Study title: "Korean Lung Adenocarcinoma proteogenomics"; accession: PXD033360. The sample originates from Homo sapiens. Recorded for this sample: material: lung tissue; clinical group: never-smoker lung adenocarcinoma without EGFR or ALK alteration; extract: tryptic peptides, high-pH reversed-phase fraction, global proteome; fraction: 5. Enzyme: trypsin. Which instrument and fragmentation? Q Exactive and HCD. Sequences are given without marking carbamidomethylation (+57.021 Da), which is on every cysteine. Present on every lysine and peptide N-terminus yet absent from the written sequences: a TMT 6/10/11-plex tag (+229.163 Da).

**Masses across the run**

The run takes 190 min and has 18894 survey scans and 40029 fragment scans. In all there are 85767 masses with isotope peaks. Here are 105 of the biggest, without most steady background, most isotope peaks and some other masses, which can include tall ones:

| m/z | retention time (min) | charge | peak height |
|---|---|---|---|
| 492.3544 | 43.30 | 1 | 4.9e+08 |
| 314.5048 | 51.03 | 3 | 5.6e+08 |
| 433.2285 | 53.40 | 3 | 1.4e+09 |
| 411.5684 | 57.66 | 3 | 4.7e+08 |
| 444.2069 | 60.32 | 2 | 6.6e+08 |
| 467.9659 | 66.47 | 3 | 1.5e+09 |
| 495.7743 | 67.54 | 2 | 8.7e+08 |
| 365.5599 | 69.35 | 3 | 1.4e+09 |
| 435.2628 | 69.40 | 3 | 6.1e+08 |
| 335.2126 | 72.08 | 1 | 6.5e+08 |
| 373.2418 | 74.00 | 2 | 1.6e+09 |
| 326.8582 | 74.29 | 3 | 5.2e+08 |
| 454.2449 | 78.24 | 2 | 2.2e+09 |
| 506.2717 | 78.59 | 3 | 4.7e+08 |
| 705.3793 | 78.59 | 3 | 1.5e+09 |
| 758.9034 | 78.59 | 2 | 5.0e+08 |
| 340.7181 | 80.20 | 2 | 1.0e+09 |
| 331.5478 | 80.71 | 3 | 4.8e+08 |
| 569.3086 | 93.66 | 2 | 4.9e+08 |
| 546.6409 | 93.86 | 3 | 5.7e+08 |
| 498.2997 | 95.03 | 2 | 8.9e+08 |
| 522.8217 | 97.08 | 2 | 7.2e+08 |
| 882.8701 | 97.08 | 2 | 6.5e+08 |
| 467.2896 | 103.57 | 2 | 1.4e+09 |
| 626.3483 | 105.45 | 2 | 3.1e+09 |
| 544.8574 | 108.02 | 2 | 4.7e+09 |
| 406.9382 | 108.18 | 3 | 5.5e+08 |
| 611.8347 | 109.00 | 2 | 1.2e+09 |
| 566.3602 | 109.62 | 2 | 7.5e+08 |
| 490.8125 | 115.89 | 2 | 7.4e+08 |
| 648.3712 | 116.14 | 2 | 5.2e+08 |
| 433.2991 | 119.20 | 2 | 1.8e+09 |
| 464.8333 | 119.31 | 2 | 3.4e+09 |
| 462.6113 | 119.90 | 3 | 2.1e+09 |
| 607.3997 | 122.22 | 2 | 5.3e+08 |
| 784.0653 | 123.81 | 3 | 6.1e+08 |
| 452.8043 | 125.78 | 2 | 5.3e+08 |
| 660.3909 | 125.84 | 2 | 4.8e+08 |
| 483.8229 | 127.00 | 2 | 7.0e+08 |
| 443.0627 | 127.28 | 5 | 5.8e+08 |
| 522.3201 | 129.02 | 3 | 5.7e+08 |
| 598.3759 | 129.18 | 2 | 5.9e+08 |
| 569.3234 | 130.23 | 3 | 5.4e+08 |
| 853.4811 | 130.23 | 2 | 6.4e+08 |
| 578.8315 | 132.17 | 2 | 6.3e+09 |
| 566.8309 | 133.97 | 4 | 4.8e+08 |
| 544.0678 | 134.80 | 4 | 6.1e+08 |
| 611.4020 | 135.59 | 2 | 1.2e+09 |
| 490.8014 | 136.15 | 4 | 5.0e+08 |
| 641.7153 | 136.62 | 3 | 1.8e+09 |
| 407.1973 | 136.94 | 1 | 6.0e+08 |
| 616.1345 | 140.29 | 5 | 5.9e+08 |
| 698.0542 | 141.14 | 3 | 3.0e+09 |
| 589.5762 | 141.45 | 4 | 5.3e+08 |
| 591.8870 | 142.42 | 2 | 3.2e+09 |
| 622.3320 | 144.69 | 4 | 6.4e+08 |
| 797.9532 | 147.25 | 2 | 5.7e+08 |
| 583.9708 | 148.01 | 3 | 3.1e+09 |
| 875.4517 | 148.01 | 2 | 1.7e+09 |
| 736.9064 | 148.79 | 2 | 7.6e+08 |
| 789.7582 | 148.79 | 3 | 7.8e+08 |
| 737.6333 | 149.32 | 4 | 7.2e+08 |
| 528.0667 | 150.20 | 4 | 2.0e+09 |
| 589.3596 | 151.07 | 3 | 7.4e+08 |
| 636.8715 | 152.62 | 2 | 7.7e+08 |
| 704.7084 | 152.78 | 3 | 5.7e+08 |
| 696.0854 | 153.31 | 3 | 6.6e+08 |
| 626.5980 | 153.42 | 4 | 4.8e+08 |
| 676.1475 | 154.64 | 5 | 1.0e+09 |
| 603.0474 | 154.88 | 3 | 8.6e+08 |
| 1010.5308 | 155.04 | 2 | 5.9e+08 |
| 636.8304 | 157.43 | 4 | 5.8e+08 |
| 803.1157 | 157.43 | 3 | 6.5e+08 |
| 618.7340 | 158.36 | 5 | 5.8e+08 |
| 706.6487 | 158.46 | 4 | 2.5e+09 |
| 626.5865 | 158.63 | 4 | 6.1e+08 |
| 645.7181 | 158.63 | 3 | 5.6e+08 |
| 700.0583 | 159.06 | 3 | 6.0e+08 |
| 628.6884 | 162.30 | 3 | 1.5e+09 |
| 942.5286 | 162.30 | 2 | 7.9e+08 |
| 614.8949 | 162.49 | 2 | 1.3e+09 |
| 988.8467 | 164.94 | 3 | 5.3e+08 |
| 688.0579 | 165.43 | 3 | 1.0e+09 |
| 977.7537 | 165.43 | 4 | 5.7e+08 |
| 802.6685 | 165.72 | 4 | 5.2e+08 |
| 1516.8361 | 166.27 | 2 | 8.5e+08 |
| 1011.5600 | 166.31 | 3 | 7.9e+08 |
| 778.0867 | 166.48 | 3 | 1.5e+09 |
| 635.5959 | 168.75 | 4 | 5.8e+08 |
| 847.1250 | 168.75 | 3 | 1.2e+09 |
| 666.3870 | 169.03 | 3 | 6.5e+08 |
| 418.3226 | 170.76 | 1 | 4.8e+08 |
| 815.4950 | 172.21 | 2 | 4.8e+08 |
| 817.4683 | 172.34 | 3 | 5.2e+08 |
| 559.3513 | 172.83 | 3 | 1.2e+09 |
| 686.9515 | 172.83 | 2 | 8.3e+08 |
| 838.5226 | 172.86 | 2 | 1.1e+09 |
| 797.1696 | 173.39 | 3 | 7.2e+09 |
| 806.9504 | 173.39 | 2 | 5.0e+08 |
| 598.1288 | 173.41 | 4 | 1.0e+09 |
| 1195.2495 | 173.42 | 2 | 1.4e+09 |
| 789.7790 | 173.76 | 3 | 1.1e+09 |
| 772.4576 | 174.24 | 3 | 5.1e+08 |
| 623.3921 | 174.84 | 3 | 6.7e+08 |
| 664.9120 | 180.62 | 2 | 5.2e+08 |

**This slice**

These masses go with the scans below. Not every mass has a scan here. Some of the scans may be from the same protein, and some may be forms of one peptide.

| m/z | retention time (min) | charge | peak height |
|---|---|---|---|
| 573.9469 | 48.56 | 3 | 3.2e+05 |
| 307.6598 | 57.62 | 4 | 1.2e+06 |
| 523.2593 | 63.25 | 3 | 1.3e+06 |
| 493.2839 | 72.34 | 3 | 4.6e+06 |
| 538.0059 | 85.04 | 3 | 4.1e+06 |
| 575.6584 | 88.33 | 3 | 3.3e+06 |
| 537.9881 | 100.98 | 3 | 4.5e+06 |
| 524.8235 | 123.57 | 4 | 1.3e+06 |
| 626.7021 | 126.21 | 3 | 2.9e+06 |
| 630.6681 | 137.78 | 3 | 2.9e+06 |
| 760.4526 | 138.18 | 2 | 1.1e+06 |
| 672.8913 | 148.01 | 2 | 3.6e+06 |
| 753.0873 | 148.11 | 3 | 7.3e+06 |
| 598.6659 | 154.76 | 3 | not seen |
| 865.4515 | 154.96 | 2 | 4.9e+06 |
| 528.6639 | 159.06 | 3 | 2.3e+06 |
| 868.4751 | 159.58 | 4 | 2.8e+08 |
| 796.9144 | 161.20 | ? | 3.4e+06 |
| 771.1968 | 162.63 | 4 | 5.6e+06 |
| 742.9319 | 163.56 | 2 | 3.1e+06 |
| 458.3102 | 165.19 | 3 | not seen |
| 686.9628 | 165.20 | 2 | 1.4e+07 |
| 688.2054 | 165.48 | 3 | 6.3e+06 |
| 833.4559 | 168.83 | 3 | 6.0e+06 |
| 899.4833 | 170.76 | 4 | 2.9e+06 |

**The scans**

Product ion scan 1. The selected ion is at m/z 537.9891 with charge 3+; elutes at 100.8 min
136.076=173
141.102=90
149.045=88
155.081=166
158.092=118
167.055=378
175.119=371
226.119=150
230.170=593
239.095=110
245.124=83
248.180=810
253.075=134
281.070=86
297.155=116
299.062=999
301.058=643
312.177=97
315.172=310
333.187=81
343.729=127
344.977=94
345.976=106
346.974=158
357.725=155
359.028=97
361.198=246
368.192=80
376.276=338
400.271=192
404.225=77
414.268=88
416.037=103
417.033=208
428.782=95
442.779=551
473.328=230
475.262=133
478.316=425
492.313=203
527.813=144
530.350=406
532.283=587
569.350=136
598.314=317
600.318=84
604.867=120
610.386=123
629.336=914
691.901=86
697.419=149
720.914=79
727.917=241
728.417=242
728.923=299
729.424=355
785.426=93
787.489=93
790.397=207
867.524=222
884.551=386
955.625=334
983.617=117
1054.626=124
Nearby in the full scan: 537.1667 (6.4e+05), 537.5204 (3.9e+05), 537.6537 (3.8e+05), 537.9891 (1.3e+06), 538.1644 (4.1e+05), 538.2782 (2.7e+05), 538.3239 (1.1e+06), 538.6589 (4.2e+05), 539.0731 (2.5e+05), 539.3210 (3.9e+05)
Shortlist:
1. RLQSLGVPGAAASR (prob. 0.99)
Source protein: Magnesium-dependent phosphatase 1 (MDP1, Q86V88)
Explained peaks:
136.076=173 unknown
141.102=90 unknown
149.045=88 unknown
155.081=166 unknown
158.092=118 y1-NH3
167.055=378 unknown
175.119=371 y1
226.119=150 int. PGA
230.170=593 whole tag
239.095=110 unknown
245.124=83 y2-NH3
248.180=810 unknown
253.075=134 unknown
281.070=86 unknown
297.155=116 int. PGAA
299.062=999 unknown
301.058=643 unknown
312.177=97 unknown
315.172=310 y7++
333.187=81 y3
343.729=127 unknown
344.977=94 unknown
345.976=106 unknown
346.974=158 unknown
357.725=155 b4++
359.028=97 unknown
361.198=246 unknown
368.192=80 int. PGAAA
376.276=338 unknown
400.271=192 unknown
404.225=77 y4
414.268=88 b5++
416.037=103 unknown
417.033=208 unknown
428.782=95 unknown
442.779=551 b6++
473.328=230 unknown
475.262=133 y5
478.316=425 unknown
492.313=203 b7++
527.813=144 unknown
530.350=406 unknown
532.283=587 y6
569.350=136 b9++
598.314=317 unknown
600.318=84 unknown
604.867=120 b10++
610.386=123 b3-NH3
629.336=914 y7
691.901=86 unknown
697.419=149 b4-NH3
720.914=79 unknown
727.917=241 unknown
728.417=242 unknown
728.923=299 unknown
729.424=355 unknown
785.426=93 y9
787.489=93 unknown
790.397=207 unknown
867.524=222 b6-NH3
884.551=386 b6
955.625=334 a7
983.617=117 b7
1054.626=124 unknown

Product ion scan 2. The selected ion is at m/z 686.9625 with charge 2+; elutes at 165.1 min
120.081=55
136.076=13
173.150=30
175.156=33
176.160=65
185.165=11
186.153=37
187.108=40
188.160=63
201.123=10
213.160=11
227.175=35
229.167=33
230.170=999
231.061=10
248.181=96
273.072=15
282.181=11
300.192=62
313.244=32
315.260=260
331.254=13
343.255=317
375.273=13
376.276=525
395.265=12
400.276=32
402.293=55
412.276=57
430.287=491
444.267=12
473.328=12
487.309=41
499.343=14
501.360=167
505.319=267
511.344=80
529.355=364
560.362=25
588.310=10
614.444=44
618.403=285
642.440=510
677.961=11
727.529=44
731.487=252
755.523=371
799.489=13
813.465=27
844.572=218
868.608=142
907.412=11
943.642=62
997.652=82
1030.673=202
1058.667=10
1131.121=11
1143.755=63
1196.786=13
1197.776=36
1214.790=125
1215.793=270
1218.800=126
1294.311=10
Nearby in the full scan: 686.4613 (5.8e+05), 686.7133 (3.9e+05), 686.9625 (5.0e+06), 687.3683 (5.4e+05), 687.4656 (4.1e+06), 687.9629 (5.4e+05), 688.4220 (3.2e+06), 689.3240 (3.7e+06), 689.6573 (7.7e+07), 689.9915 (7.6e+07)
Shortlist:
1. LSVLLLEK (prob. 0.99)
Source protein: Triokinase/FMN cyclase (TKFC, Q3LXA3)
Explained peaks:
120.081=55 unknown
136.076=13 unknown
173.150=30 unknown
175.156=33 unknown
176.160=65 unknown
185.165=11 int. VL-CO
186.153=37 unknown
187.108=40 int. SV
188.160=63 unknown
201.123=10 unknown
213.160=11 int. VL
227.175=35 int. LL
229.167=33 unknown
230.170=999 whole tag
231.061=10 unknown
248.181=96 unknown
273.072=15 unknown
282.181=11 int. SVL-H2O
300.192=62 int. SVL
313.244=32 unknown
315.260=260 a1
331.254=13 unknown
343.255=317 b1
375.273=13 unknown
376.276=525 y1
395.265=12 unknown
400.276=32 unknown
402.293=55 a2
412.276=57 b2-H2O
430.287=491 b2
444.267=12 unknown
473.328=12 unknown
487.309=41 y2-H2O
499.343=14 unknown
501.360=167 a3
505.319=267 y2
511.344=80 b3-H2O
529.355=364 b3
560.362=25 unknown
588.310=10 unknown
614.444=44 a4
618.403=285 y3
642.440=510 b4
677.961=11 precursor-H2O++
727.529=44 a5
731.487=252 y4
755.523=371 b5
799.489=13 unknown
813.465=27 unknown
844.572=218 y5
868.608=142 b6
907.412=11 unknown
943.642=62 y6
997.652=82 b7
1030.673=202 y7
1058.667=10 unknown
1131.121=11 unknown
1143.755=63 unknown
1196.786=13 unknown
1197.776=36 unknown
1214.790=125 unknown
1215.793=270 unknown
1218.800=126 unknown
1294.311=10 unknown

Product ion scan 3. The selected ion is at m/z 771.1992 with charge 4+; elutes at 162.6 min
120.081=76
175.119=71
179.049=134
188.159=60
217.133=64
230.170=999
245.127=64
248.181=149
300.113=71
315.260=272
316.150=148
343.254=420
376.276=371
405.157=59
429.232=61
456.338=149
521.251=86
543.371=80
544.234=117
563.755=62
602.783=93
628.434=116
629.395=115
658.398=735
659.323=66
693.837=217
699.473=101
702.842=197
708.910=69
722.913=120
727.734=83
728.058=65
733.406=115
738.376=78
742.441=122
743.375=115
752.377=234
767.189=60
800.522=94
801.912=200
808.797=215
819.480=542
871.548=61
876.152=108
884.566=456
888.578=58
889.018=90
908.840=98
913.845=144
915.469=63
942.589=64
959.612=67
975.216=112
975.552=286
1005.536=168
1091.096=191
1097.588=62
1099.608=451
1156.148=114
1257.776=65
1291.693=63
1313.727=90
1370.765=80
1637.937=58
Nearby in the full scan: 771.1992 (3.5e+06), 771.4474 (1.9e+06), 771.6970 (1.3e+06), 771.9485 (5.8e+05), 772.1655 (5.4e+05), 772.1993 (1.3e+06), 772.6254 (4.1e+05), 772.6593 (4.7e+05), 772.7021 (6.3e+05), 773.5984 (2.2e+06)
Shortlist:
1. ILSDLLPFCRPGPEGQLAATALRK (prob. 0.99)
Source protein: Rho guanine nucleotide exchange factor 1 (ARHGEF1, Q92888)
Explained peaks:
120.081=76 immonium F
175.119=71 unknown
179.049=134 unknown
188.159=60 unknown
217.133=64 int. PF-CO
230.170=999 whole tag
245.127=64 int. PF
248.181=149 unknown
300.113=71 unknown
315.260=272 a1
316.150=148 int. LSD
343.254=420 b1
376.276=371 y1
405.157=59 int. PFC
429.232=61 int. LSDL
456.338=149 b2
521.251=86 unknown
543.371=80 b3
544.234=117 unknown
563.755=62 unknown
602.783=93 unknown
628.434=116 y3-NH3
629.395=115 y10++
658.398=735 b4
659.323=66 unknown
693.837=217 unknown
699.473=101 y4-NH3
702.842=197 unknown
708.910=69 unknown
722.913=120 b10++
727.734=83 unknown
728.058=65 unknown
733.406=115 y18+++
738.376=78 unknown
742.441=122 y12++
743.375=115 unknown
752.377=234 unknown
767.189=60 unknown
800.522=94 y5-NH3
801.912=200 unknown
808.797=215 y20+++
819.480=542 y14++
871.548=61 y6-NH3
876.152=108 y22+++
884.566=456 b6
888.578=58 y6
889.018=90 y15-NH3++
908.840=98 unknown
913.845=144 y23+++
915.469=63 unknown
942.589=64 y7-NH3
959.612=67 y7
975.216=112 unknown
975.552=286 unknown
1005.536=168 b16++
1091.096=191 y18-NH3++
1097.588=62 b18++
1099.608=451 y18++
1156.148=114 y19++
1257.776=65 y10
1291.693=63 unknown
1313.727=90 y22++
1370.765=80 unknown
1637.937=58 unknown

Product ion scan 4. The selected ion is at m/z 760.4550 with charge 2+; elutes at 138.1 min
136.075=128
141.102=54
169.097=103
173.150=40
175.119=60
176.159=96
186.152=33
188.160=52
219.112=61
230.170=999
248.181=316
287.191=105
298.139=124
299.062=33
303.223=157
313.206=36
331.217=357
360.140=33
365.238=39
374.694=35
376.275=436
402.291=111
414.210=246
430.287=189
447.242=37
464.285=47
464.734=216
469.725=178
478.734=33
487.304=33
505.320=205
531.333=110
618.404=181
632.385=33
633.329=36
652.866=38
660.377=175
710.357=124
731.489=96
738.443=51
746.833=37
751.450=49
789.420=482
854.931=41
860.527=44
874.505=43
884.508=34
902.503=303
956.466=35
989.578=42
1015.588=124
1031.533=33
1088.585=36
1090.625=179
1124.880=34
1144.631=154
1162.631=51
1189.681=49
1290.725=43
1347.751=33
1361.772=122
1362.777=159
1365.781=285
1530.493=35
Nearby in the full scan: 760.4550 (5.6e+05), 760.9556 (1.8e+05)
Shortlist:
1. TVTEEILEK (prob. 0.99)
Source protein: Heterogeneous nuclear ribonucleoprotein Q (SYNCRIP, O60506) (or a close relative)
Explained peaks:
136.075=128 unknown
141.102=54 unknown
169.097=103 unknown
173.150=40 unknown
175.119=60 unknown
176.159=96 unknown
186.152=33 unknown
188.160=52 unknown
219.112=61 unknown
230.170=999 whole tag
248.181=316 unknown
287.191=105 unknown
298.139=124 unknown
299.062=33 unknown
303.223=157 a1
313.206=36 unknown
331.217=357 b1
360.140=33 int. TEE
365.238=39 unknown
374.694=35 unknown
376.275=436 y1
402.291=111 a2
414.210=246 unknown
430.287=189 b2
447.242=37 unknown
464.285=47 unknown
464.734=216 unknown
469.725=178 unknown
478.734=33 unknown
487.304=33 y2-H2O
505.320=205 y2
531.333=110 b3
618.404=181 y3
632.385=33 a4
633.329=36 unknown
652.866=38 unknown
660.377=175 b4
710.357=124 unknown
731.489=96 y4
738.443=51 unknown
746.833=37 unknown
751.450=49 precursor-H2O++
789.420=482 b5
854.931=41 unknown
860.527=44 y5
874.505=43 a6
884.508=34 unknown
902.503=303 b6
956.466=35 unknown
989.578=42 y6
1015.588=124 b7
1031.533=33 unknown
1088.585=36 unknown
1090.625=179 y7
1124.880=34 unknown
1144.631=154 b8
1162.631=51 unknown
1189.681=49 y8
1290.725=43 unknown
1347.751=33 unknown
1361.772=122 unknown
1362.777=159 unknown
1365.781=285 unknown
1530.493=35 unknown

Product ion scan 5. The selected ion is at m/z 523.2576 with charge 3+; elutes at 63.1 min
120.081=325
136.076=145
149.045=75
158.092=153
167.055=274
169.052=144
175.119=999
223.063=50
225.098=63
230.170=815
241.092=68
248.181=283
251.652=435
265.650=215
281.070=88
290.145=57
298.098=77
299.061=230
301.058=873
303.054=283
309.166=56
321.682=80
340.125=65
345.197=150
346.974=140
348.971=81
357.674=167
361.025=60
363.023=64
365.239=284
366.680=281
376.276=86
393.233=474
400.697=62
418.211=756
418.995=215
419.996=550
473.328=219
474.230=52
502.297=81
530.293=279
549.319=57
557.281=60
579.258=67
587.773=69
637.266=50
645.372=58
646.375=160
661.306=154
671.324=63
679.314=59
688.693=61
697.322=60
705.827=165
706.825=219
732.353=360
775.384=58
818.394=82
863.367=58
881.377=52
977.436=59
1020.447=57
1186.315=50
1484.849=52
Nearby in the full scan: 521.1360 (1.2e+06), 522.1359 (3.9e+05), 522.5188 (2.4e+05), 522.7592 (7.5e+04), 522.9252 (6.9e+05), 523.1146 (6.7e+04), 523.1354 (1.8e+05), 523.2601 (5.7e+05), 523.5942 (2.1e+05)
Shortlist:
1. YHSDFNRQDR isolated at M+1 (prob. 0.98)
Source protein: Scaffold attachment factor B1 (SAFB, Q15424)
Explained peaks:
120.081=325 immonium F
136.076=145 immonium Y
149.045=75 unknown
158.092=153 y1-NH3
167.055=274 unknown
169.052=144 unknown
175.119=999 y1
223.063=50 unknown
225.098=63 int. HS
230.170=815 whole tag
241.092=68 unknown
248.181=283 unknown
251.652=435 unknown
265.650=215 b2++
281.070=88 unknown
290.145=57 y2
298.098=77 unknown
299.061=230 unknown
301.058=873 unknown
303.054=283 unknown
309.166=56 b3++
321.682=80 unknown
340.125=65 int. HSD
345.197=150 unknown
346.974=140 unknown
348.971=81 unknown
357.674=167 b4-H2O++
361.025=60 unknown
363.023=64 unknown
365.239=284 a1
366.680=281 b4++
376.276=86 unknown
393.233=474 b1
400.697=62 unknown
418.211=756 unknown
418.995=215 unknown
419.996=550 unknown
473.328=219 unknown
474.230=52 unknown
502.297=81 a2
530.293=279 b2
549.319=57 unknown
557.281=60 y4-NH3
579.258=67 y9-NH3++
587.773=69 y9++
637.266=50 unknown
645.372=58 unknown
646.375=160 unknown
661.306=154 unknown
671.324=63 y5-NH3
679.314=59 unknown
688.693=61 unknown
697.322=60 unknown
705.827=165 unknown
706.825=219 unknown
732.353=360 b4
775.384=58 unknown
818.394=82 y6-NH3
863.367=58 unknown
881.377=52 unknown
977.436=59 unknown
1020.447=57 y8-NH3
1186.315=50 unknown
1484.849=52 unknown

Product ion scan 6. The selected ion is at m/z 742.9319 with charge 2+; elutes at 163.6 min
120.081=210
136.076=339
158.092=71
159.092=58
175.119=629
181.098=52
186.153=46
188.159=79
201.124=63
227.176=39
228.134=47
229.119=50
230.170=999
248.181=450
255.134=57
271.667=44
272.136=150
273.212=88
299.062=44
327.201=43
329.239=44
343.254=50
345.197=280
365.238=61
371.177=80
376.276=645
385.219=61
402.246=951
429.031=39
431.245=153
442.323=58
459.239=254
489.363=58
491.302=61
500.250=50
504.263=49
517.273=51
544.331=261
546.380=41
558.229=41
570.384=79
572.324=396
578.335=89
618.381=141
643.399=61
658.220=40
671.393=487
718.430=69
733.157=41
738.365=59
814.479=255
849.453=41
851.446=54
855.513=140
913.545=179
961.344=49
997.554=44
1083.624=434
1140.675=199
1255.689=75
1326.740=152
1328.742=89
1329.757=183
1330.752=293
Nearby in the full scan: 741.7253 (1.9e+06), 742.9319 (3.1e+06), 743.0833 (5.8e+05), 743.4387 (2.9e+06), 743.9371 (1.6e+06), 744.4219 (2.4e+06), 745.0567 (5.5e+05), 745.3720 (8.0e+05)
Shortlist:
1. DNLVAILDINR (prob. 0.99)
Source protein: Transketolase (TKT, P29401)
Explained peaks:
120.081=210 unknown
136.076=339 unknown
158.092=71 y1-NH3
159.092=58 unknown
175.119=629 y1
181.098=52 unknown
186.153=46 unknown
188.159=79 unknown
201.124=63 int. LD-CO
227.176=39 int. IL
228.134=47 int. NL
229.119=50 int. LD
230.170=999 whole tag
248.181=450 unknown
255.134=57 unknown
271.667=44 unknown
272.136=150 y2-NH3
273.212=88 unknown
299.062=44 unknown
327.201=43 int. NLV
329.239=44 unknown
343.254=50 unknown
345.197=280 b1
365.238=61 unknown
371.177=80 unknown
376.276=645 unknown
385.219=61 y3-NH3
402.246=951 y3
429.031=39 unknown
431.245=153 a2
442.323=58 unknown
459.239=254 b2
489.363=58 unknown
491.302=61 unknown
500.250=50 y4-NH3
504.263=49 unknown
517.273=51 y4
544.331=261 a3
546.380=41 unknown
558.229=41 unknown
570.384=79 unknown
572.324=396 b3
578.335=89 unknown
618.381=141 unknown
643.399=61 a4
658.220=40 unknown
671.393=487 b4
718.430=69 unknown
733.157=41 unknown
738.365=59 unknown
814.479=255 y7
849.453=41 unknown
851.446=54 unknown
855.513=140 b6
913.545=179 y8
961.344=49 unknown
997.554=44 unknown
1083.624=434 b8
1140.675=199 y10
1255.689=75 unknown
1326.740=152 unknown
1328.742=89 unknown
1329.757=183 unknown
1330.752=293 unknown

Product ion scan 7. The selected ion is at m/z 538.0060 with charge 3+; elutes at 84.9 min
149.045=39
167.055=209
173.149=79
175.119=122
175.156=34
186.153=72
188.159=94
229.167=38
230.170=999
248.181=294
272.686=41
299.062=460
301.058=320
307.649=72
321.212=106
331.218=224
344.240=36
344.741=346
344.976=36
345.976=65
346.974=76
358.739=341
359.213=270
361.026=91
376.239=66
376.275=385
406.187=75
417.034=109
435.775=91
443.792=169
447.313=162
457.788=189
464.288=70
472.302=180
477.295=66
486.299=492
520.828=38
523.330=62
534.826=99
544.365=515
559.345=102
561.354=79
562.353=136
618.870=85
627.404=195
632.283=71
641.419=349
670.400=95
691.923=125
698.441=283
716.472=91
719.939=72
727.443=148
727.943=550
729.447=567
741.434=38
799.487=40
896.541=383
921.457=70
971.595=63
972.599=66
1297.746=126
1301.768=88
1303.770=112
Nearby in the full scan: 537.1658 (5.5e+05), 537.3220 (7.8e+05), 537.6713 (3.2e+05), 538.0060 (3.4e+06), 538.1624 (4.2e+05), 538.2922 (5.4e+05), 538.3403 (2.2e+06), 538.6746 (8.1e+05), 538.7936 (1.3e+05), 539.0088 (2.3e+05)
Shortlist:
1. EKPTGPPAK (prob. 0.99)
Source protein: Allograft inflammatory factor 1 (AIF1, P55008)
Explained peaks:
149.045=39 unknown
167.055=209 unknown
173.149=79 unknown
175.119=122 unknown
175.156=34 unknown
186.153=72 unknown
188.159=94 unknown
229.167=38 unknown
230.170=999 whole tag
248.181=294 unknown
272.686=41 y3++
299.062=460 unknown
301.058=320 unknown
307.649=72 unknown
321.212=106 y4++
331.218=224 a1
344.240=36 unknown
344.741=346 unknown
344.976=36 unknown
345.976=65 unknown
346.974=76 unknown
358.739=341 b2++
359.213=270 b1
361.026=91 unknown
376.239=66 unknown
376.275=385 y1
406.187=75 unknown
417.034=109 unknown
435.775=91 unknown
443.792=169 unknown
447.313=162 y2
457.788=189 b4++
464.288=70 unknown
472.302=180 unknown
477.295=66 b5-H2O++
486.299=492 b5++
520.828=38 unknown
523.330=62 unknown
534.826=99 b6++
544.365=515 y3
559.345=102 unknown
561.354=79 unknown
562.353=136 unknown
618.870=85 b8++
627.404=195 y8++
632.283=71 unknown
641.419=349 y4
670.400=95 unknown
691.923=125 unknown
698.441=283 y5
716.472=91 b2
719.939=72 unknown
727.443=148 unknown
727.943=550 unknown
729.447=567 unknown
741.434=38 unknown
799.487=40 y6
896.541=383 y7
921.457=70 unknown
971.595=63 b5
972.599=66 b5 13C
1297.746=126 unknown
1301.768=88 unknown
1303.770=112 unknown

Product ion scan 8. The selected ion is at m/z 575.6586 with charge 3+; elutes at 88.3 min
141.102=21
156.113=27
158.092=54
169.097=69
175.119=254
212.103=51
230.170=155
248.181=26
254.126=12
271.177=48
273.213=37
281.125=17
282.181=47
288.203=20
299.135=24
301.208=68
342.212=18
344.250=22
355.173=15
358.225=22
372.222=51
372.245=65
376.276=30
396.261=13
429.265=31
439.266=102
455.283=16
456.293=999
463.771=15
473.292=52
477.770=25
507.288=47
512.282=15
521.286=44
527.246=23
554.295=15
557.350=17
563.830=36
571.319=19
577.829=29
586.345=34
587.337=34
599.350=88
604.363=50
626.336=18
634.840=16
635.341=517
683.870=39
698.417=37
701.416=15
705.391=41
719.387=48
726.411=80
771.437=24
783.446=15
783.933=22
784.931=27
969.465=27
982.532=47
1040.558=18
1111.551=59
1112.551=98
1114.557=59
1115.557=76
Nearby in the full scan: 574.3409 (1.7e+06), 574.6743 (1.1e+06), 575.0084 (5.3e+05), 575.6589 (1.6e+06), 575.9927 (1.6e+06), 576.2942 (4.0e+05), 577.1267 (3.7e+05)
Shortlist:
1. AATNRPNSIDPALR (prob. 0.99)
Source protein: Transitional endoplasmic reticulum ATPase (VCP, P55072)
Explained peaks:
141.102=21 int. PA-CO
156.113=27 unknown
158.092=54 y1-NH3
169.097=69 int. PA
175.119=254 y1
212.103=51 int. PN
230.170=155 whole tag
248.181=26 unknown
254.126=12 unknown
271.177=48 y2-NH3
273.213=37 a1
281.125=17 int. PNS-H2O
282.181=47 int. PAL
288.203=20 y2
299.135=24 int. PNS
301.208=68 b1
342.212=18 y3-NH3
344.250=22 a2
355.173=15 unknown
358.225=22 unknown
372.222=51 b5++
372.245=65 b2
376.276=30 unknown
396.261=13 unknown
429.265=31 unknown
439.266=102 y4-NH3
455.283=16 b3-H2O
456.293=999 y4
463.771=15 unknown
473.292=52 b3
477.770=25 b7++
507.288=47 unknown
512.282=15 b8-H2O++
521.286=44 b8++
527.246=23 int. PNSID
554.295=15 y5-NH3
557.350=17 unknown
563.830=36 unknown
571.319=19 y5
577.829=29 b9++
586.345=34 unknown
587.337=34 b4
599.350=88 unknown
604.363=50 unknown
626.336=18 b10-H2O++
634.840=16 unknown
635.341=517 b10++
683.870=39 b11++
698.417=37 unknown
701.416=15 unknown
705.391=41 unknown
719.387=48 b12++
726.411=80 b5-NH3
771.437=24 y7
783.446=15 unknown
783.933=22 unknown
784.931=27 unknown
969.465=27 unknown
982.532=47 y9
1040.558=18 unknown
1111.551=59 unknown
1112.551=98 unknown
1114.557=59 unknown
1115.557=76 unknown

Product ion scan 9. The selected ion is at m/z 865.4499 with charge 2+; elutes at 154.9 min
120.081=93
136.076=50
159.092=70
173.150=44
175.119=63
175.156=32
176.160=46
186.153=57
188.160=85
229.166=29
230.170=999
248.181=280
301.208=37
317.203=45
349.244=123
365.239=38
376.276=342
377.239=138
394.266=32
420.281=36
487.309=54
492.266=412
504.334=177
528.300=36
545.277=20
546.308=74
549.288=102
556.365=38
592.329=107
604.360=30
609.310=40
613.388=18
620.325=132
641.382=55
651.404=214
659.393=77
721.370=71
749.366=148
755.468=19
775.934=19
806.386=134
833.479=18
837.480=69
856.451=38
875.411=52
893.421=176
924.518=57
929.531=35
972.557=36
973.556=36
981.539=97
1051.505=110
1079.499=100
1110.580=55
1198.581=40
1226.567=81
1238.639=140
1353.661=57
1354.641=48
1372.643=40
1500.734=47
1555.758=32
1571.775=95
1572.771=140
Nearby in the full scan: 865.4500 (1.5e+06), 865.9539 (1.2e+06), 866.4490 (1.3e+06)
Shortlist:
1. FDGAEGSWFQK (prob. 0.99)
Source protein: Rho guanine nucleotide exchange factor 1 (ARHGEF1, Q92888)
Explained peaks:
120.081=93 immonium F
136.076=50 unknown
159.092=70 immonium W
173.150=44 unknown
175.119=63 unknown
175.156=32 unknown
176.160=46 unknown
186.153=57 unknown
188.160=85 unknown
229.166=29 unknown
230.170=999 whole tag
248.181=280 unknown
301.208=37 unknown
317.203=45 unknown
349.244=123 a1
365.239=38 unknown
376.276=342 y1
377.239=138 b1
394.266=32 unknown
420.281=36 unknown
487.309=54 y2-NH3
492.266=412 b2
504.334=177 y2
528.300=36 unknown
545.277=20 unknown
546.308=74 unknown
549.288=102 b3
556.365=38 unknown
592.329=107 a4
604.360=30 unknown
609.310=40 unknown
613.388=18 unknown
620.325=132 b4
641.382=55 unknown
651.404=214 y3
659.393=77 unknown
721.370=71 a5
749.366=148 b5
755.468=19 unknown
775.934=19 unknown
806.386=134 b6
833.479=18 unknown
837.480=69 y4
856.451=38 precursor-H2O++
875.411=52 b7-H2O
893.421=176 b7
924.518=57 y5
929.531=35 unknown
972.557=36 unknown
973.556=36 unknown
981.539=97 y6
1051.505=110 a8
1079.499=100 b8
1110.580=55 y7
1198.581=40 a9
1226.567=81 b9
1238.639=140 y9
1353.661=57 y10
1354.641=48 unknown
1372.643=40 unknown
1500.734=47 unknown
1555.758=32 unknown
1571.775=95 unknown
1572.771=140 unknown

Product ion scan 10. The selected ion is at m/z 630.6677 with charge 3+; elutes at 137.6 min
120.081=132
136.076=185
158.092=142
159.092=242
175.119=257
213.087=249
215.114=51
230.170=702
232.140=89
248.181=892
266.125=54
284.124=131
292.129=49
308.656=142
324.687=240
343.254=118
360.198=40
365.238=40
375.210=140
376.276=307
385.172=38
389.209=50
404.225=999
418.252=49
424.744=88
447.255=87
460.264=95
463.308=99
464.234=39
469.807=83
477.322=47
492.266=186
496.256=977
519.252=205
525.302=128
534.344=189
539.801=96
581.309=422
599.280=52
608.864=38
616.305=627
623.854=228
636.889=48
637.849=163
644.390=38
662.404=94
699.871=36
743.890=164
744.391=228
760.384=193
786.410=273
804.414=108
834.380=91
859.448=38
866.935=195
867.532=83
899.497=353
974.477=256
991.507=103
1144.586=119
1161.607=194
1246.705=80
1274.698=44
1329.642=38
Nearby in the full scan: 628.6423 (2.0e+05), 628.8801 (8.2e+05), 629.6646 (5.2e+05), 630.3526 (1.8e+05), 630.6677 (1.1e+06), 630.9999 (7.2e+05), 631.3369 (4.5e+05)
Shortlist:
1. FDREVDIGIPDATGR (prob. 0.99)
Source protein: Transitional endoplasmic reticulum ATPase (VCP, P55072)
Explained peaks:
120.081=132 immonium F
136.076=185 unknown
158.092=142 y1-NH3
159.092=242 unknown
175.119=257 y1
213.087=249 int. PD
215.114=51 y2-NH3
230.170=702 whole tag
232.140=89 y2
248.181=892 unknown
266.125=54 unknown
284.124=131 int. PDA
292.129=49 unknown
308.656=142 y6++
324.687=240 b3++
343.254=118 unknown
360.198=40 unknown
365.238=40 unknown
375.210=140 unknown
376.276=307 unknown
385.172=38 int. PDAT
389.209=50 b4++
404.225=999 y4
418.252=49 unknown
424.744=88 unknown
447.255=87 unknown
460.264=95 unknown
463.308=99 unknown
464.234=39 unknown
469.807=83 unknown
477.322=47 unknown
492.266=186 b2
496.256=977 b6++
519.252=205 y5
525.302=128 unknown
534.344=189 unknown
539.801=96 unknown
581.309=422 b8++
599.280=52 y6-NH3
608.864=38 unknown
616.305=627 y6
623.854=228 unknown
636.889=48 unknown
637.849=163 b9++
644.390=38 unknown
662.404=94 unknown
699.871=36 y13++
743.890=164 b11++
744.391=228 b11++ 13C
760.384=193 b4-NH3
786.410=273 y8
804.414=108 unknown
834.380=91 unknown
859.448=38 b5-NH3
866.935=195 unknown
867.532=83 unknown
899.497=353 y9
974.477=256 b6-NH3
991.507=103 b6
1144.586=119 b8-NH3
1161.607=194 b8
1246.705=80 a9
1274.698=44 b9
1329.642=38 unknown

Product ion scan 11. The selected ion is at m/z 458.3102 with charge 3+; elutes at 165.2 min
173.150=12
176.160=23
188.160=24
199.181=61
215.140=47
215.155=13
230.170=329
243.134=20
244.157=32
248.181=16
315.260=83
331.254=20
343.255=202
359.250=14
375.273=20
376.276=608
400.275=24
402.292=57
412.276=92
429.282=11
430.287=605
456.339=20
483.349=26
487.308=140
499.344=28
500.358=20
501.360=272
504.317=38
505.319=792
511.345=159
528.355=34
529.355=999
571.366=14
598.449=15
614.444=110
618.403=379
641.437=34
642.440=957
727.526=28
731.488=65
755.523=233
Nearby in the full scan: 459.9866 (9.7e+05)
The same neutral mass as scan 2, at another charge and at about the same time. Recurring here: that scan's b2, b3, b4, b5, y1, y2, y3 and y4.
Shortlist:
1. LSVLLLEK (prob. 0.99)
Source protein: Triokinase/FMN cyclase (TKFC, Q3LXA3)
Explained peaks:
173.150=12 unknown
176.160=23 unknown
188.160=24 unknown
199.181=61 unknown
215.140=47 int. LE-CO
215.155=13 unknown
230.170=329 whole tag
243.134=20 int. LE
244.157=32 y2-H2O++
248.181=16 unknown
315.260=83 a1
331.254=20 unknown
343.255=202 b1
359.250=14 y1-NH3
375.273=20 unknown
376.276=608 y1
400.275=24 unknown
402.292=57 a2
412.276=92 b2-H2O
429.282=11 unknown
430.287=605 b2
456.339=20 unknown
483.349=26 unknown
487.308=140 y2-H2O
499.344=28 unknown
500.358=20 unknown
501.360=272 a3
504.317=38 unknown
505.319=792 y2
511.345=159 b3-H2O
528.355=34 unknown
529.355=999 b3
571.366=14 unknown
598.449=15 unknown
614.444=110 a4
618.403=379 y3
641.437=34 unknown
642.440=957 b4
727.526=28 a5
731.488=65 y4
755.523=233 b5

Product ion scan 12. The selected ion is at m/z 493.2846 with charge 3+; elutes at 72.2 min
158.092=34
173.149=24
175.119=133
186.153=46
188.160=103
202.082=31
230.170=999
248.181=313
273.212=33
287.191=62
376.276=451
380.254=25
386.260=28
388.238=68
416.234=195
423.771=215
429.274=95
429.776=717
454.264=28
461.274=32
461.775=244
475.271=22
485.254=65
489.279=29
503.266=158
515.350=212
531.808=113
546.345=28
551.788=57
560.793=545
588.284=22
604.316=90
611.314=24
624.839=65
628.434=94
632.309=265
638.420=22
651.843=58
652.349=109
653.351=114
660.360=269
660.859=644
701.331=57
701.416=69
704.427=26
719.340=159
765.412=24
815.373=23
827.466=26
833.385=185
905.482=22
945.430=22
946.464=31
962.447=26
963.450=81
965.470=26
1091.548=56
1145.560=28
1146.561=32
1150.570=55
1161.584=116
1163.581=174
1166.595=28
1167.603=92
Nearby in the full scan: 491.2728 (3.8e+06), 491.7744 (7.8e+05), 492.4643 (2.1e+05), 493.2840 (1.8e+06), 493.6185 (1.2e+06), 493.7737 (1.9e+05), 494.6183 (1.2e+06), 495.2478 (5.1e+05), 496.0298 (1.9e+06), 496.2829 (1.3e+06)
Shortlist:
1. GESESNLRK (prob. 0.99)
Source protein: Transitional endoplasmic reticulum ATPase (VCP, P55072)
Explained peaks:
158.092=34 unknown
173.149=24 unknown
175.119=133 unknown
186.153=46 unknown
188.160=103 unknown
202.082=31 unknown
230.170=999 whole tag
248.181=313 unknown
273.212=33 unknown
287.191=62 b1
376.276=451 y1
380.254=25 y4++
386.260=28 unknown
388.238=68 a2
416.234=195 b2
423.771=215 y5++
429.274=95 unknown
429.776=717 unknown
454.264=28 unknown
461.274=32 unknown
461.775=244 unknown
475.271=22 a3
485.254=65 b3-H2O
489.279=29 unknown
503.266=158 b3
515.350=212 y2-NH3
531.808=113 y7++
546.345=28 unknown
551.788=57 b8++
560.793=545 unknown
588.284=22 unknown
604.316=90 a4
611.314=24 unknown
624.839=65 unknown
628.434=94 y3-NH3
632.309=265 b4
638.420=22 unknown
651.843=58 unknown
652.349=109 unknown
653.351=114 unknown
660.360=269 unknown
660.859=644 unknown
701.331=57 b5-H2O
701.416=69 unknown
704.427=26 unknown
719.340=159 b5
765.412=24 unknown
815.373=23 b6-H2O
827.466=26 unknown
833.385=185 b6
905.482=22 unknown
945.430=22 unknown
946.464=31 b7
962.447=26 unknown
963.450=81 unknown
965.470=26 unknown
1091.548=56 unknown
1145.560=28 unknown
1146.561=32 unknown
1150.570=55 unknown
1161.584=116 unknown
1163.581=174 unknown
1166.595=28 unknown
1167.603=92 unknown

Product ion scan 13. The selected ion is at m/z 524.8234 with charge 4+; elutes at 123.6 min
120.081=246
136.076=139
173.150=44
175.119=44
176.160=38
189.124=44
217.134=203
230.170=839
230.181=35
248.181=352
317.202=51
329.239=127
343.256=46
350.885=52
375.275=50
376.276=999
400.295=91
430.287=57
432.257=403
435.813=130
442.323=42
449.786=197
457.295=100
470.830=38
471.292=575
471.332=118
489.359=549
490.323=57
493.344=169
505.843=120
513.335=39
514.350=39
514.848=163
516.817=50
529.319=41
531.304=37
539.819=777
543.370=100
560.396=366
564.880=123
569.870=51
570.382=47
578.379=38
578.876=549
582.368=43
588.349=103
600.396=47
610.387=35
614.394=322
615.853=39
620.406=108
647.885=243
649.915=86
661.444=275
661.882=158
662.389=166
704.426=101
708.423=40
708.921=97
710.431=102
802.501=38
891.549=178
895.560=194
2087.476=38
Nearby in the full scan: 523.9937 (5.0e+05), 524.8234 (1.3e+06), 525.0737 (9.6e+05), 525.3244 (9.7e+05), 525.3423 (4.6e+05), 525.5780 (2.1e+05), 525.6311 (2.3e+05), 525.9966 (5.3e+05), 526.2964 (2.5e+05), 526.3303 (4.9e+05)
Shortlist:
1. VLQNTRHPFLTALK (prob. 0.99)
Source protein: RAC-beta serine/threonine-protein kinase (AKT2, P31751)
Explained peaks:
120.081=246 immonium F
136.076=139 unknown
173.150=44 unknown
175.119=44 unknown
176.160=38 unknown
189.124=44 unknown
217.134=203 unknown
230.170=839 whole tag
230.181=35 unknown
248.181=352 unknown
317.202=51 unknown
329.239=127 b1
343.256=46 unknown
350.885=52 unknown
375.275=50 unknown
376.276=999 y1
400.295=91 unknown
430.287=57 unknown
432.257=403 unknown
435.813=130 unknown
442.323=42 b2
449.786=197 unknown
457.295=100 unknown
470.830=38 unknown
471.292=575 b6++
471.332=118 unknown
489.359=549 y2
490.323=57 unknown
493.344=169 unknown
505.843=120 unknown
513.335=39 unknown
514.350=39 unknown
514.848=163 unknown
516.817=50 unknown
529.319=41 unknown
531.304=37 b7-NH3++
539.819=777 b7++
543.370=100 y3-NH3
560.396=366 y3
564.880=123 unknown
569.870=51 unknown
570.382=47 b3
578.379=38 unknown
578.876=549 unknown
582.368=43 unknown
588.349=103 b8++
600.396=47 unknown
610.387=35 unknown
614.394=322 unknown
615.853=39 unknown
620.406=108 unknown
647.885=243 unknown
649.915=86 unknown
661.444=275 y4
661.882=158 b9++
662.389=166 b9++ 13C
704.426=101 unknown
708.423=40 unknown
708.921=97 unknown
710.431=102 unknown
802.501=38 unknown
891.549=178 unknown
895.560=194 unknown
2087.476=38 unknown

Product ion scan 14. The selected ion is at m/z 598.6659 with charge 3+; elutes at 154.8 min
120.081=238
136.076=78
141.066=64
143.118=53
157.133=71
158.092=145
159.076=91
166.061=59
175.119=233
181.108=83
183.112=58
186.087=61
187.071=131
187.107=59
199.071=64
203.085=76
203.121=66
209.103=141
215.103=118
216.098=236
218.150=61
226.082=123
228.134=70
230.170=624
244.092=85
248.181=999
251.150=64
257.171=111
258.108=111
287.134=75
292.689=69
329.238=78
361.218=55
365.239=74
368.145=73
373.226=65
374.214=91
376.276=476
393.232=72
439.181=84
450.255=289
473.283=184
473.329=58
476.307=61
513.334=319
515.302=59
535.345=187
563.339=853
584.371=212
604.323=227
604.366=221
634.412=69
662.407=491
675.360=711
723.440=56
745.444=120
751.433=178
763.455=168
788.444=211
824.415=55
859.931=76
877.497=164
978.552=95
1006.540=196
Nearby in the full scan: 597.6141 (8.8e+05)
Shortlist:
1. YGLVTNEIAMVQAR (prob. 0.99)
Source protein: Interferon-induced helicase C domain-containing protein 1 (IFIH1, Q9BYX4)
Explained peaks:
120.081=238 unknown
136.076=78 immonium Y
141.066=64 unknown
143.118=53 unknown
157.133=71 unknown
158.092=145 y1-NH3
159.076=91 unknown
166.061=59 unknown
175.119=233 y1
181.108=83 unknown
183.112=58 unknown
186.087=61 unknown
187.071=131 unknown
187.107=59 unknown
199.071=64 unknown
203.085=76 int. AM
203.121=66 unknown
209.103=141 unknown
215.103=118 unknown
216.098=236 int. TN
218.150=61 unknown
226.082=123 int. NE-H2O
228.134=70 int. VQ
230.170=624 whole tag
244.092=85 int. NE
248.181=999 unknown
251.150=64 unknown
257.171=111 unknown
258.108=111 unknown
287.134=75 unknown
292.689=69 unknown
329.238=78 unknown
361.218=55 unknown
365.239=74 a1
368.145=73 unknown
373.226=65 unknown
374.214=91 y3
376.276=476 unknown
393.232=72 b1
439.181=84 unknown
450.255=289 b2
473.283=184 y4
473.329=58 unknown
476.307=61 unknown
513.334=319 unknown
515.302=59 unknown
535.345=187 a3
563.339=853 b3
584.371=212 unknown
604.323=227 y5
604.366=221 unknown
634.412=69 a4
662.407=491 b4
675.360=711 y6
723.440=56 unknown
745.444=120 b5-H2O
751.433=178 unknown
763.455=168 b5
788.444=211 y7
824.415=55 unknown
859.931=76 unknown
877.497=164 b6
978.552=95 unknown
1006.540=196 b7

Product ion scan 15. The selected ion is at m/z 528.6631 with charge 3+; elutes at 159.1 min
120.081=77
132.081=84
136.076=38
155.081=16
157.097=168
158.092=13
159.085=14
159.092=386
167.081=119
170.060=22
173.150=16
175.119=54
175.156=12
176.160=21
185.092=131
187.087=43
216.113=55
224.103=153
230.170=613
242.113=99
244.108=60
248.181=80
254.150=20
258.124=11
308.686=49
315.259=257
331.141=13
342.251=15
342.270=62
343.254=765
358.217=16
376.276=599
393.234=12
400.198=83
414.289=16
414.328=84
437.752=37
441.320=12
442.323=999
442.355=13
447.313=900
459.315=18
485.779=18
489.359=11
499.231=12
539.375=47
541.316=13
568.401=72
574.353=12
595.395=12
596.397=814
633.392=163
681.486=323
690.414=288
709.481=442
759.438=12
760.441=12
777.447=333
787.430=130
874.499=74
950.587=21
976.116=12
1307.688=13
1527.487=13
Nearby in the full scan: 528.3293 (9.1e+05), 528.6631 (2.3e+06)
Shortlist: not identified

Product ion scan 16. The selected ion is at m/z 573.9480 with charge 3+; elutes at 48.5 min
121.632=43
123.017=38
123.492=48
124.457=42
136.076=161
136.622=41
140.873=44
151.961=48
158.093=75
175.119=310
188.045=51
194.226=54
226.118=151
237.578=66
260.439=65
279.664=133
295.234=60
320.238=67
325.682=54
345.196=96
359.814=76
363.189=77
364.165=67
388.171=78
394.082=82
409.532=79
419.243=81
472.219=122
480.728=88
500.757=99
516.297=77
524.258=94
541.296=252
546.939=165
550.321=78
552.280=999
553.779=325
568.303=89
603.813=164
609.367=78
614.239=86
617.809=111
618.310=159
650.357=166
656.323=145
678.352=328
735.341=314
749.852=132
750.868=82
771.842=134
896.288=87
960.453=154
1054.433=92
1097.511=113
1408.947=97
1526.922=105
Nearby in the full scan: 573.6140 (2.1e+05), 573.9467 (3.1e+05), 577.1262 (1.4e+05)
Shortlist: no confident match

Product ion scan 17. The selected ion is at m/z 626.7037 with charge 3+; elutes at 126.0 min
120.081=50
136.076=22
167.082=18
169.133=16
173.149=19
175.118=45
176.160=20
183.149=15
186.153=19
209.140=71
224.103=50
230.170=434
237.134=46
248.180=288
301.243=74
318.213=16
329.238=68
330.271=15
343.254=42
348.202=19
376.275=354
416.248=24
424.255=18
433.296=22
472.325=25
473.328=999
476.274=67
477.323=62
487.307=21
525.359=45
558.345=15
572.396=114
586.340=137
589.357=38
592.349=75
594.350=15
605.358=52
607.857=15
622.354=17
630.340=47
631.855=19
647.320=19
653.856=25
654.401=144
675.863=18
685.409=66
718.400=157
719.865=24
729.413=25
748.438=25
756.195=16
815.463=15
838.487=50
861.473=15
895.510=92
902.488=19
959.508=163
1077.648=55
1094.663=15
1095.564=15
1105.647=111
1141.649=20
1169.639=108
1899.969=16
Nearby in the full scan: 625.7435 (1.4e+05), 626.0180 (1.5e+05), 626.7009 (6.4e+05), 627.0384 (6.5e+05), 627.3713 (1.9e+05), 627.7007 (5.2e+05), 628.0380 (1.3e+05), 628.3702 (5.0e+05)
Shortlist:
1. VM[Oxidation]IEPSGPIHVPK (prob. 0.99)
Source protein: Nephronectin (NPNT, Q6UXI9)
Explained peaks:
120.081=50 unknown
136.076=22 unknown
167.082=18 unknown
169.133=16 unknown
173.149=19 unknown
175.118=45 unknown
176.160=20 unknown
183.149=15 unknown
186.153=19 unknown
209.140=71 int. HV-CO
224.103=50 unknown
230.170=434 whole tag
237.134=46 int. HV
248.180=288 unknown
301.243=74 a1
318.213=16 unknown
329.238=68 b1
330.271=15 unknown
343.254=42 unknown
348.202=19 int. PIH
376.275=354 y1
416.248=24 unknown
424.255=18 unknown
433.296=22 unknown
472.325=25 unknown
473.328=999 y2
476.274=67 b2
477.323=62 unknown
487.307=21 unknown
525.359=45 b3-CH4SO
558.345=15 unknown
572.396=114 y3
586.340=137 unknown
589.357=38 b3
592.349=75 unknown
594.350=15 unknown
605.358=52 unknown
607.857=15 unknown
622.354=17 unknown
630.340=47 unknown
631.855=19 unknown
647.320=19 unknown
653.856=25 b10++
654.401=144 b4-CH4SO
675.863=18 unknown
685.409=66 unknown
718.400=157 b4
719.865=24 unknown
729.413=25 unknown
748.438=25 unknown
756.195=16 unknown
815.463=15 unknown
838.487=50 b6-CH4SO
861.473=15 unknown
895.510=92 b7-CH4SO
902.488=19 b6
959.508=163 b7
1077.648=55 unknown
1094.663=15 unknown
1095.564=15 unknown
1105.647=111 b9-CH4SO
1141.649=20 a9
1169.639=108 b9
1899.969=16 unknown

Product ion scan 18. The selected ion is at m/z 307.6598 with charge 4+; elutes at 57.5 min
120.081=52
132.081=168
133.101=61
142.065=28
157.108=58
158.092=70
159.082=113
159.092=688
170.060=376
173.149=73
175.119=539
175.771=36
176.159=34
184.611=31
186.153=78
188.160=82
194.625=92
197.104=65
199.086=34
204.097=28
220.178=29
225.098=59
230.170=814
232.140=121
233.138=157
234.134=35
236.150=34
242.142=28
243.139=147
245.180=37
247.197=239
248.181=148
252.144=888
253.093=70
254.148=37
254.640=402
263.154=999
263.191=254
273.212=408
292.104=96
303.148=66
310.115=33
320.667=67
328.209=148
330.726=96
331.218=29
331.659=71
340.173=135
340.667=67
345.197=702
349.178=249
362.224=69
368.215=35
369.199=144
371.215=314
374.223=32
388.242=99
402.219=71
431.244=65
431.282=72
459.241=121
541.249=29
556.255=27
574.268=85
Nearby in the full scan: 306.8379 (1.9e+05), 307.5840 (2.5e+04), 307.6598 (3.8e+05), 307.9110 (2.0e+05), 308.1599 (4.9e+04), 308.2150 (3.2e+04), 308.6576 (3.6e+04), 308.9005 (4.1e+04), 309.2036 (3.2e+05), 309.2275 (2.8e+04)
Shortlist:
1. DWGDHGRR (prob. 0.99)
Source protein: Scaffold attachment factor B1 (SAFB, Q15424)
Explained peaks:
120.081=52 unknown
132.081=168 unknown
133.101=61 unknown
142.065=28 unknown
157.108=58 y1-H2O
158.092=70 y1-NH3
159.082=113 unknown
159.092=688 immonium W
170.060=376 unknown
173.149=73 unknown
175.119=539 y1
175.771=36 y4+++
176.159=34 unknown
184.611=31 unknown
186.153=78 unknown
188.160=82 unknown
194.625=92 y3++
197.104=65 unknown
199.086=34 unknown
204.097=28 unknown
220.178=29 unknown
225.098=59 int. DH-CO
230.170=814 whole tag
232.140=121 unknown
233.138=157 unknown
234.134=35 unknown
236.150=34 unknown
242.142=28 unknown
243.139=147 unknown
245.180=37 unknown
247.197=239 unknown
248.181=148 unknown
252.144=888 unknown
253.093=70 int. DH
254.148=37 unknown
254.640=402 y4-NH3++
263.154=999 y4++
263.191=254 unknown
273.212=408 unknown
292.104=96 unknown
303.148=66 unknown
310.115=33 int. GDH
320.667=67 y5++
328.209=148 unknown
330.726=96 unknown
331.218=29 y2
331.659=71 unknown
340.173=135 y6-H2O++
340.667=67 y6-NH3++
345.197=702 b1
349.178=249 y6++
362.224=69 unknown
368.215=35 unknown
369.199=144 unknown
371.215=314 y3-NH3
374.223=32 unknown
388.242=99 y3
402.219=71 unknown
431.244=65 unknown
431.282=72 unknown
459.241=121 unknown
541.249=29 unknown
556.255=27 unknown
574.268=85 unknown

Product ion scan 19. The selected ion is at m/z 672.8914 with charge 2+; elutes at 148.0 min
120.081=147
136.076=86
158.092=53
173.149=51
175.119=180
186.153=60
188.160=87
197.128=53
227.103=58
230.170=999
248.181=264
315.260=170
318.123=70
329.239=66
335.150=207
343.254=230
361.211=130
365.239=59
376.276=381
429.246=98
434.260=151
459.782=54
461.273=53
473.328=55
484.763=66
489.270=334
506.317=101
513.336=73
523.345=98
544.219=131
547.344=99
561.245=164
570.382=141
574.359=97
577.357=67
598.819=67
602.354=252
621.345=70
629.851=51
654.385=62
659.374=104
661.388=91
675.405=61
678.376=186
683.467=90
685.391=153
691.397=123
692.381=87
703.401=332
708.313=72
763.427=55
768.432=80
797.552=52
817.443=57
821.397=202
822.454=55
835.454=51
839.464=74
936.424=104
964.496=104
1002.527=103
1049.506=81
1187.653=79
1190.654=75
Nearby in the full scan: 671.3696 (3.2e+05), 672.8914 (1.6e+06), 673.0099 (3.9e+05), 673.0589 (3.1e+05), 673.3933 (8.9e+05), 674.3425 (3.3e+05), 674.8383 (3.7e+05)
Shortlist:
1. IYANMFK (prob. 0.99)
Source protein: Peptidyl-prolyl cis-trans isomerase FKBP5 (FKBP5, Q13451)
Explained peaks:
120.081=147 immonium F
136.076=86 immonium Y
158.092=53 unknown
173.149=51 unknown
175.119=180 unknown
186.153=60 unknown
188.160=87 unknown
197.128=53 unknown
227.103=58 unknown
230.170=999 whole tag
248.181=264 unknown
315.260=170 a1
318.123=70 unknown
329.239=66 unknown
335.150=207 unknown
343.254=230 b1
361.211=130 unknown
365.239=59 unknown
376.276=381 y1
429.246=98 unknown
434.260=151 unknown
459.782=54 unknown
461.273=53 unknown
473.328=55 unknown
484.763=66 unknown
489.270=334 unknown
506.317=101 b2
513.336=73 unknown
523.345=98 y2
544.219=131 unknown
547.344=99 unknown
561.245=164 unknown
570.382=141 unknown
574.359=97 unknown
577.357=67 b3
598.819=67 unknown
602.354=252 unknown
621.345=70 unknown
629.851=51 unknown
654.385=62 y3
659.374=104 unknown
661.388=91 unknown
675.405=61 unknown
678.376=186 unknown
683.467=90 unknown
685.391=153 unknown
691.397=123 b4
692.381=87 unknown
703.401=332 unknown
708.313=72 unknown
763.427=55 unknown
768.432=80 y4
797.552=52 unknown
817.443=57 unknown
821.397=202 unknown
822.454=55 unknown
835.454=51 unknown
839.464=74 y5
936.424=104 unknown
964.496=104 unknown
1002.527=103 y6
1049.506=81 unknown
1187.653=79 unknown
1190.654=75 unknown
Looks chimeric with: MQLTHQLDLFPECR (3+, m/z 673.01): y1 175.119, y2 335.150, b2 489.270, y4 561.245, b3 602.354, b4 703.401, y5 708.313, y6 821.397, y7 936.424, y8 1049.506

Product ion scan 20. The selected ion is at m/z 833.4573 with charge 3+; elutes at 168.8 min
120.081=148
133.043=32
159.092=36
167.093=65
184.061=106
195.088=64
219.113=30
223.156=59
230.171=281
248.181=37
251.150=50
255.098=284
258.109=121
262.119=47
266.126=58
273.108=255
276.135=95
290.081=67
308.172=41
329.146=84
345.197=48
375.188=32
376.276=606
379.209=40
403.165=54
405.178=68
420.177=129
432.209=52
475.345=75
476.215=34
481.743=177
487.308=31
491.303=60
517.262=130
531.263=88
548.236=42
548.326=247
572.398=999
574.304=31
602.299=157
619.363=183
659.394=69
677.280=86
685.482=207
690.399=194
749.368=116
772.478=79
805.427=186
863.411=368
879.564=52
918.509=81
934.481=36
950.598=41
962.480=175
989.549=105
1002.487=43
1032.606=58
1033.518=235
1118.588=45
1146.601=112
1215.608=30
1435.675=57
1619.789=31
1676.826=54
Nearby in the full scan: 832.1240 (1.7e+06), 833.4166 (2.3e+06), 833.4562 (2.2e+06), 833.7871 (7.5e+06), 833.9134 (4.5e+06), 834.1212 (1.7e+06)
Shortlist:
1. DGEAFNVALCELAGHLPVK (prob. 0.99)
Source protein: GDP-D-glucose phosphorylase 1 (GDPGP1, Q6ZNW5)
Explained peaks:
120.081=148 immonium F
133.043=32 immonium C(cam)
159.092=36 unknown
167.093=65 int. GH-CO
184.061=106 unknown
195.088=64 int. GH
219.113=30 int. AF
223.156=59 int. HL-CO
230.171=281 whole tag
248.181=37 unknown
251.150=50 int. HL
255.098=284 unknown
258.109=121 int. GEA
262.119=47 int. FN
266.126=58 int. AGH
273.108=255 unknown
276.135=95 unknown
290.081=67 int. CE
308.172=41 int. GHL
329.146=84 unknown
345.197=48 b1
375.188=32 unknown
376.276=606 y1
379.209=40 int. LAGH
403.165=54 int. LCE
405.178=68 int. GEAF
420.177=129 unknown
432.209=52 unknown
475.345=75 y2
476.215=34 unknown
481.743=177 unknown
487.308=31 unknown
491.303=60 unknown
517.262=130 unknown
531.263=88 b3
548.236=42 unknown
548.326=247 unknown
572.398=999 y3
574.304=31 a4
602.299=157 b4
619.363=183 unknown
659.394=69 unknown
677.280=86 unknown
685.482=207 y4
690.399=194 unknown
749.368=116 b5
772.478=79 unknown
805.427=186 unknown
863.411=368 b6
879.564=52 y6
918.509=81 unknown
934.481=36 a7
950.598=41 y7
962.480=175 b7
989.549=105 unknown
1002.487=43 unknown
1032.606=58 unknown
1033.518=235 b8
1118.588=45 unknown
1146.601=112 b9
1215.608=30 unknown
1435.675=57 b11
1619.789=31 b13
1676.826=54 b14

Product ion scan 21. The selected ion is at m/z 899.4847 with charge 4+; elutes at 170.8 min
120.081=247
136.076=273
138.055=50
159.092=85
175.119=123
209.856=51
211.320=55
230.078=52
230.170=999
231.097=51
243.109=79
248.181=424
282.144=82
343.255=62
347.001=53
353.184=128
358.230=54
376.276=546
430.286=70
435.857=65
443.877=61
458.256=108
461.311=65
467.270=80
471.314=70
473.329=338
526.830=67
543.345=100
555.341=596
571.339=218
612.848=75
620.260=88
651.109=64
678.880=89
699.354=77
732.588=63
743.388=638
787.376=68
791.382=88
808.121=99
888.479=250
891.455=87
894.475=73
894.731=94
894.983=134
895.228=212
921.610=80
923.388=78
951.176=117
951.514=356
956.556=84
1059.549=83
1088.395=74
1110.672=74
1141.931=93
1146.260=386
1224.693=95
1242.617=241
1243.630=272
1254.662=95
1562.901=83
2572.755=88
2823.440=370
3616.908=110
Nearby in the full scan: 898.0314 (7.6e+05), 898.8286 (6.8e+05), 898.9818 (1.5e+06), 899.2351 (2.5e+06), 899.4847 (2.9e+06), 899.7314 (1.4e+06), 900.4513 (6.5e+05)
Shortlist:
1. GGNIGDGGGAADRVINQILTEMDGMSTKK isolated at M+2 (prob. 0.90)
Source protein: Transitional endoplasmic reticulum ATPase (VCP, P55072)
Explained peaks:
120.081=247 unknown
136.076=273 unknown
138.055=50 unknown
159.092=85 unknown
175.119=123 unknown
209.856=51 unknown
211.320=55 unknown
230.078=52 int. GDG
230.170=999 whole tag
231.097=51 unknown
243.109=79 int. GGGA
248.181=424 unknown
282.144=82 unknown
343.255=62 unknown
347.001=53 unknown
353.184=128 unknown
358.230=54 unknown
376.276=546 y1
430.286=70 unknown
435.857=65 unknown
443.877=61 unknown
458.256=108 b3
461.311=65 y4++
467.270=80 unknown
471.314=70 unknown
473.329=338 unknown
526.830=67 y5++
543.345=100 a4
555.341=596 y6++
571.339=218 b4
612.848=75 y7++
620.260=88 unknown
651.109=64 unknown
678.880=89 unknown
699.354=77 unknown
732.588=63 unknown
743.388=638 b6
787.376=68 unknown
791.382=88 unknown
808.121=99 y17+++
888.479=250 unknown
891.455=87 b17++
894.475=73 precursor-H2O++++
894.731=94 precursor-NH3++++
894.983=134 precursor-NH3++++ 13C
895.228=212 precursor-NH3++++ 13C2
921.610=80 y4
923.388=78 unknown
951.176=117 unknown
951.514=356 unknown
956.556=84 unknown
1059.549=83 unknown
1088.395=74 unknown
1110.672=74 unknown
1141.931=93 unknown
1146.260=386 unknown
1224.693=95 y7
1242.617=241 b23++
1243.630=272 unknown
1254.662=95 unknown
1562.901=83 unknown
2572.755=88 unknown
2823.440=370 unknown
3616.908=110 unknown

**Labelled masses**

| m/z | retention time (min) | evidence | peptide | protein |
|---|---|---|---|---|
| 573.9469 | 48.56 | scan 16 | no label | - |
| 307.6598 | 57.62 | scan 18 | DWGDHGRR | SAFB |
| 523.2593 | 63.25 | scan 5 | YHSDFNRQDR isolated at M+1 | SAFB |
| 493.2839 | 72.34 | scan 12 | GESESNLRK | VCP |
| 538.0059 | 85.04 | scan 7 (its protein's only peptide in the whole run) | EKPTGPPAK | AIF1 (rests on one peptide) |
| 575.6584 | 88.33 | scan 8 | AATNRPNSIDPALR | VCP |
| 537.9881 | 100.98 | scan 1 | RLQSLGVPGAAASR | MDP1 |
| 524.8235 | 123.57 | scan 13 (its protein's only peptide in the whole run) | VLQNTRHPFLTALK | AKT2 (rests on one peptide) |
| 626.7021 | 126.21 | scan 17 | VM[Oxidation]IEPSGPIHVPK | NPNT |
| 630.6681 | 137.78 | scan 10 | FDREVDIGIPDATGR | VCP |
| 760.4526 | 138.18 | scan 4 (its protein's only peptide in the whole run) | TVTEEILEK | SYNCRIP (or a close relative) (rests on one peptide) |
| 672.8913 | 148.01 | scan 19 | IYANMFK | FKBP5 |
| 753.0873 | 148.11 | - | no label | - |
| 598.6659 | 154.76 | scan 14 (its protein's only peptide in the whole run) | YGLVTNEIAMVQAR | IFIH1 (rests on one peptide) |
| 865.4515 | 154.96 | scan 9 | FDGAEGSWFQK | ARHGEF1 |
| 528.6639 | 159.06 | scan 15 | no label | - |
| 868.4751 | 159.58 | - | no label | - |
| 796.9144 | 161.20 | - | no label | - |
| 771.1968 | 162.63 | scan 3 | ILSDLLPFCRPGPEGQLAATALRK | ARHGEF1 |
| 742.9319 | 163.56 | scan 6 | DNLVAILDINR | TKT |
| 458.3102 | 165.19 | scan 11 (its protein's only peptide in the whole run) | LSVLLLEK | TKFC (rests on one peptide) |
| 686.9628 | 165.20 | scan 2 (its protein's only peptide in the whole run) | LSVLLLEK | TKFC (rests on one peptide) |
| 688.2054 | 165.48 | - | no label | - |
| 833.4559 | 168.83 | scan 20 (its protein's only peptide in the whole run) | DGEAFNVALCELAGHLPVK | GDPGP1 (rests on one peptide) |
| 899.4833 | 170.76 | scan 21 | GGNIGDGGGAADRVINQILTEMDGMSTKK isolated at M+2 | VCP |

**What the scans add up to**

- Scans 3 and 9: 2 peptides of Rho guanine nucleotide exchange factor 1 (ARHGEF1, Q92888). These scans cover residues 500-510 and 807-830 of its 912 residues.
- Scans 5 and 18: 2 peptides of Scaffold attachment factor B1 (SAFB, Q15424). These scans cover residues 736-745 and 820-827 of its 915 residues.
- Scans 8, 10, 12 and 21: 4 peptides of Transitional endoplasmic reticulum ATPase (VCP, P55072). These scans cover residues 280-288, 345-358, 363-377 and 587-615 of its 806 residues.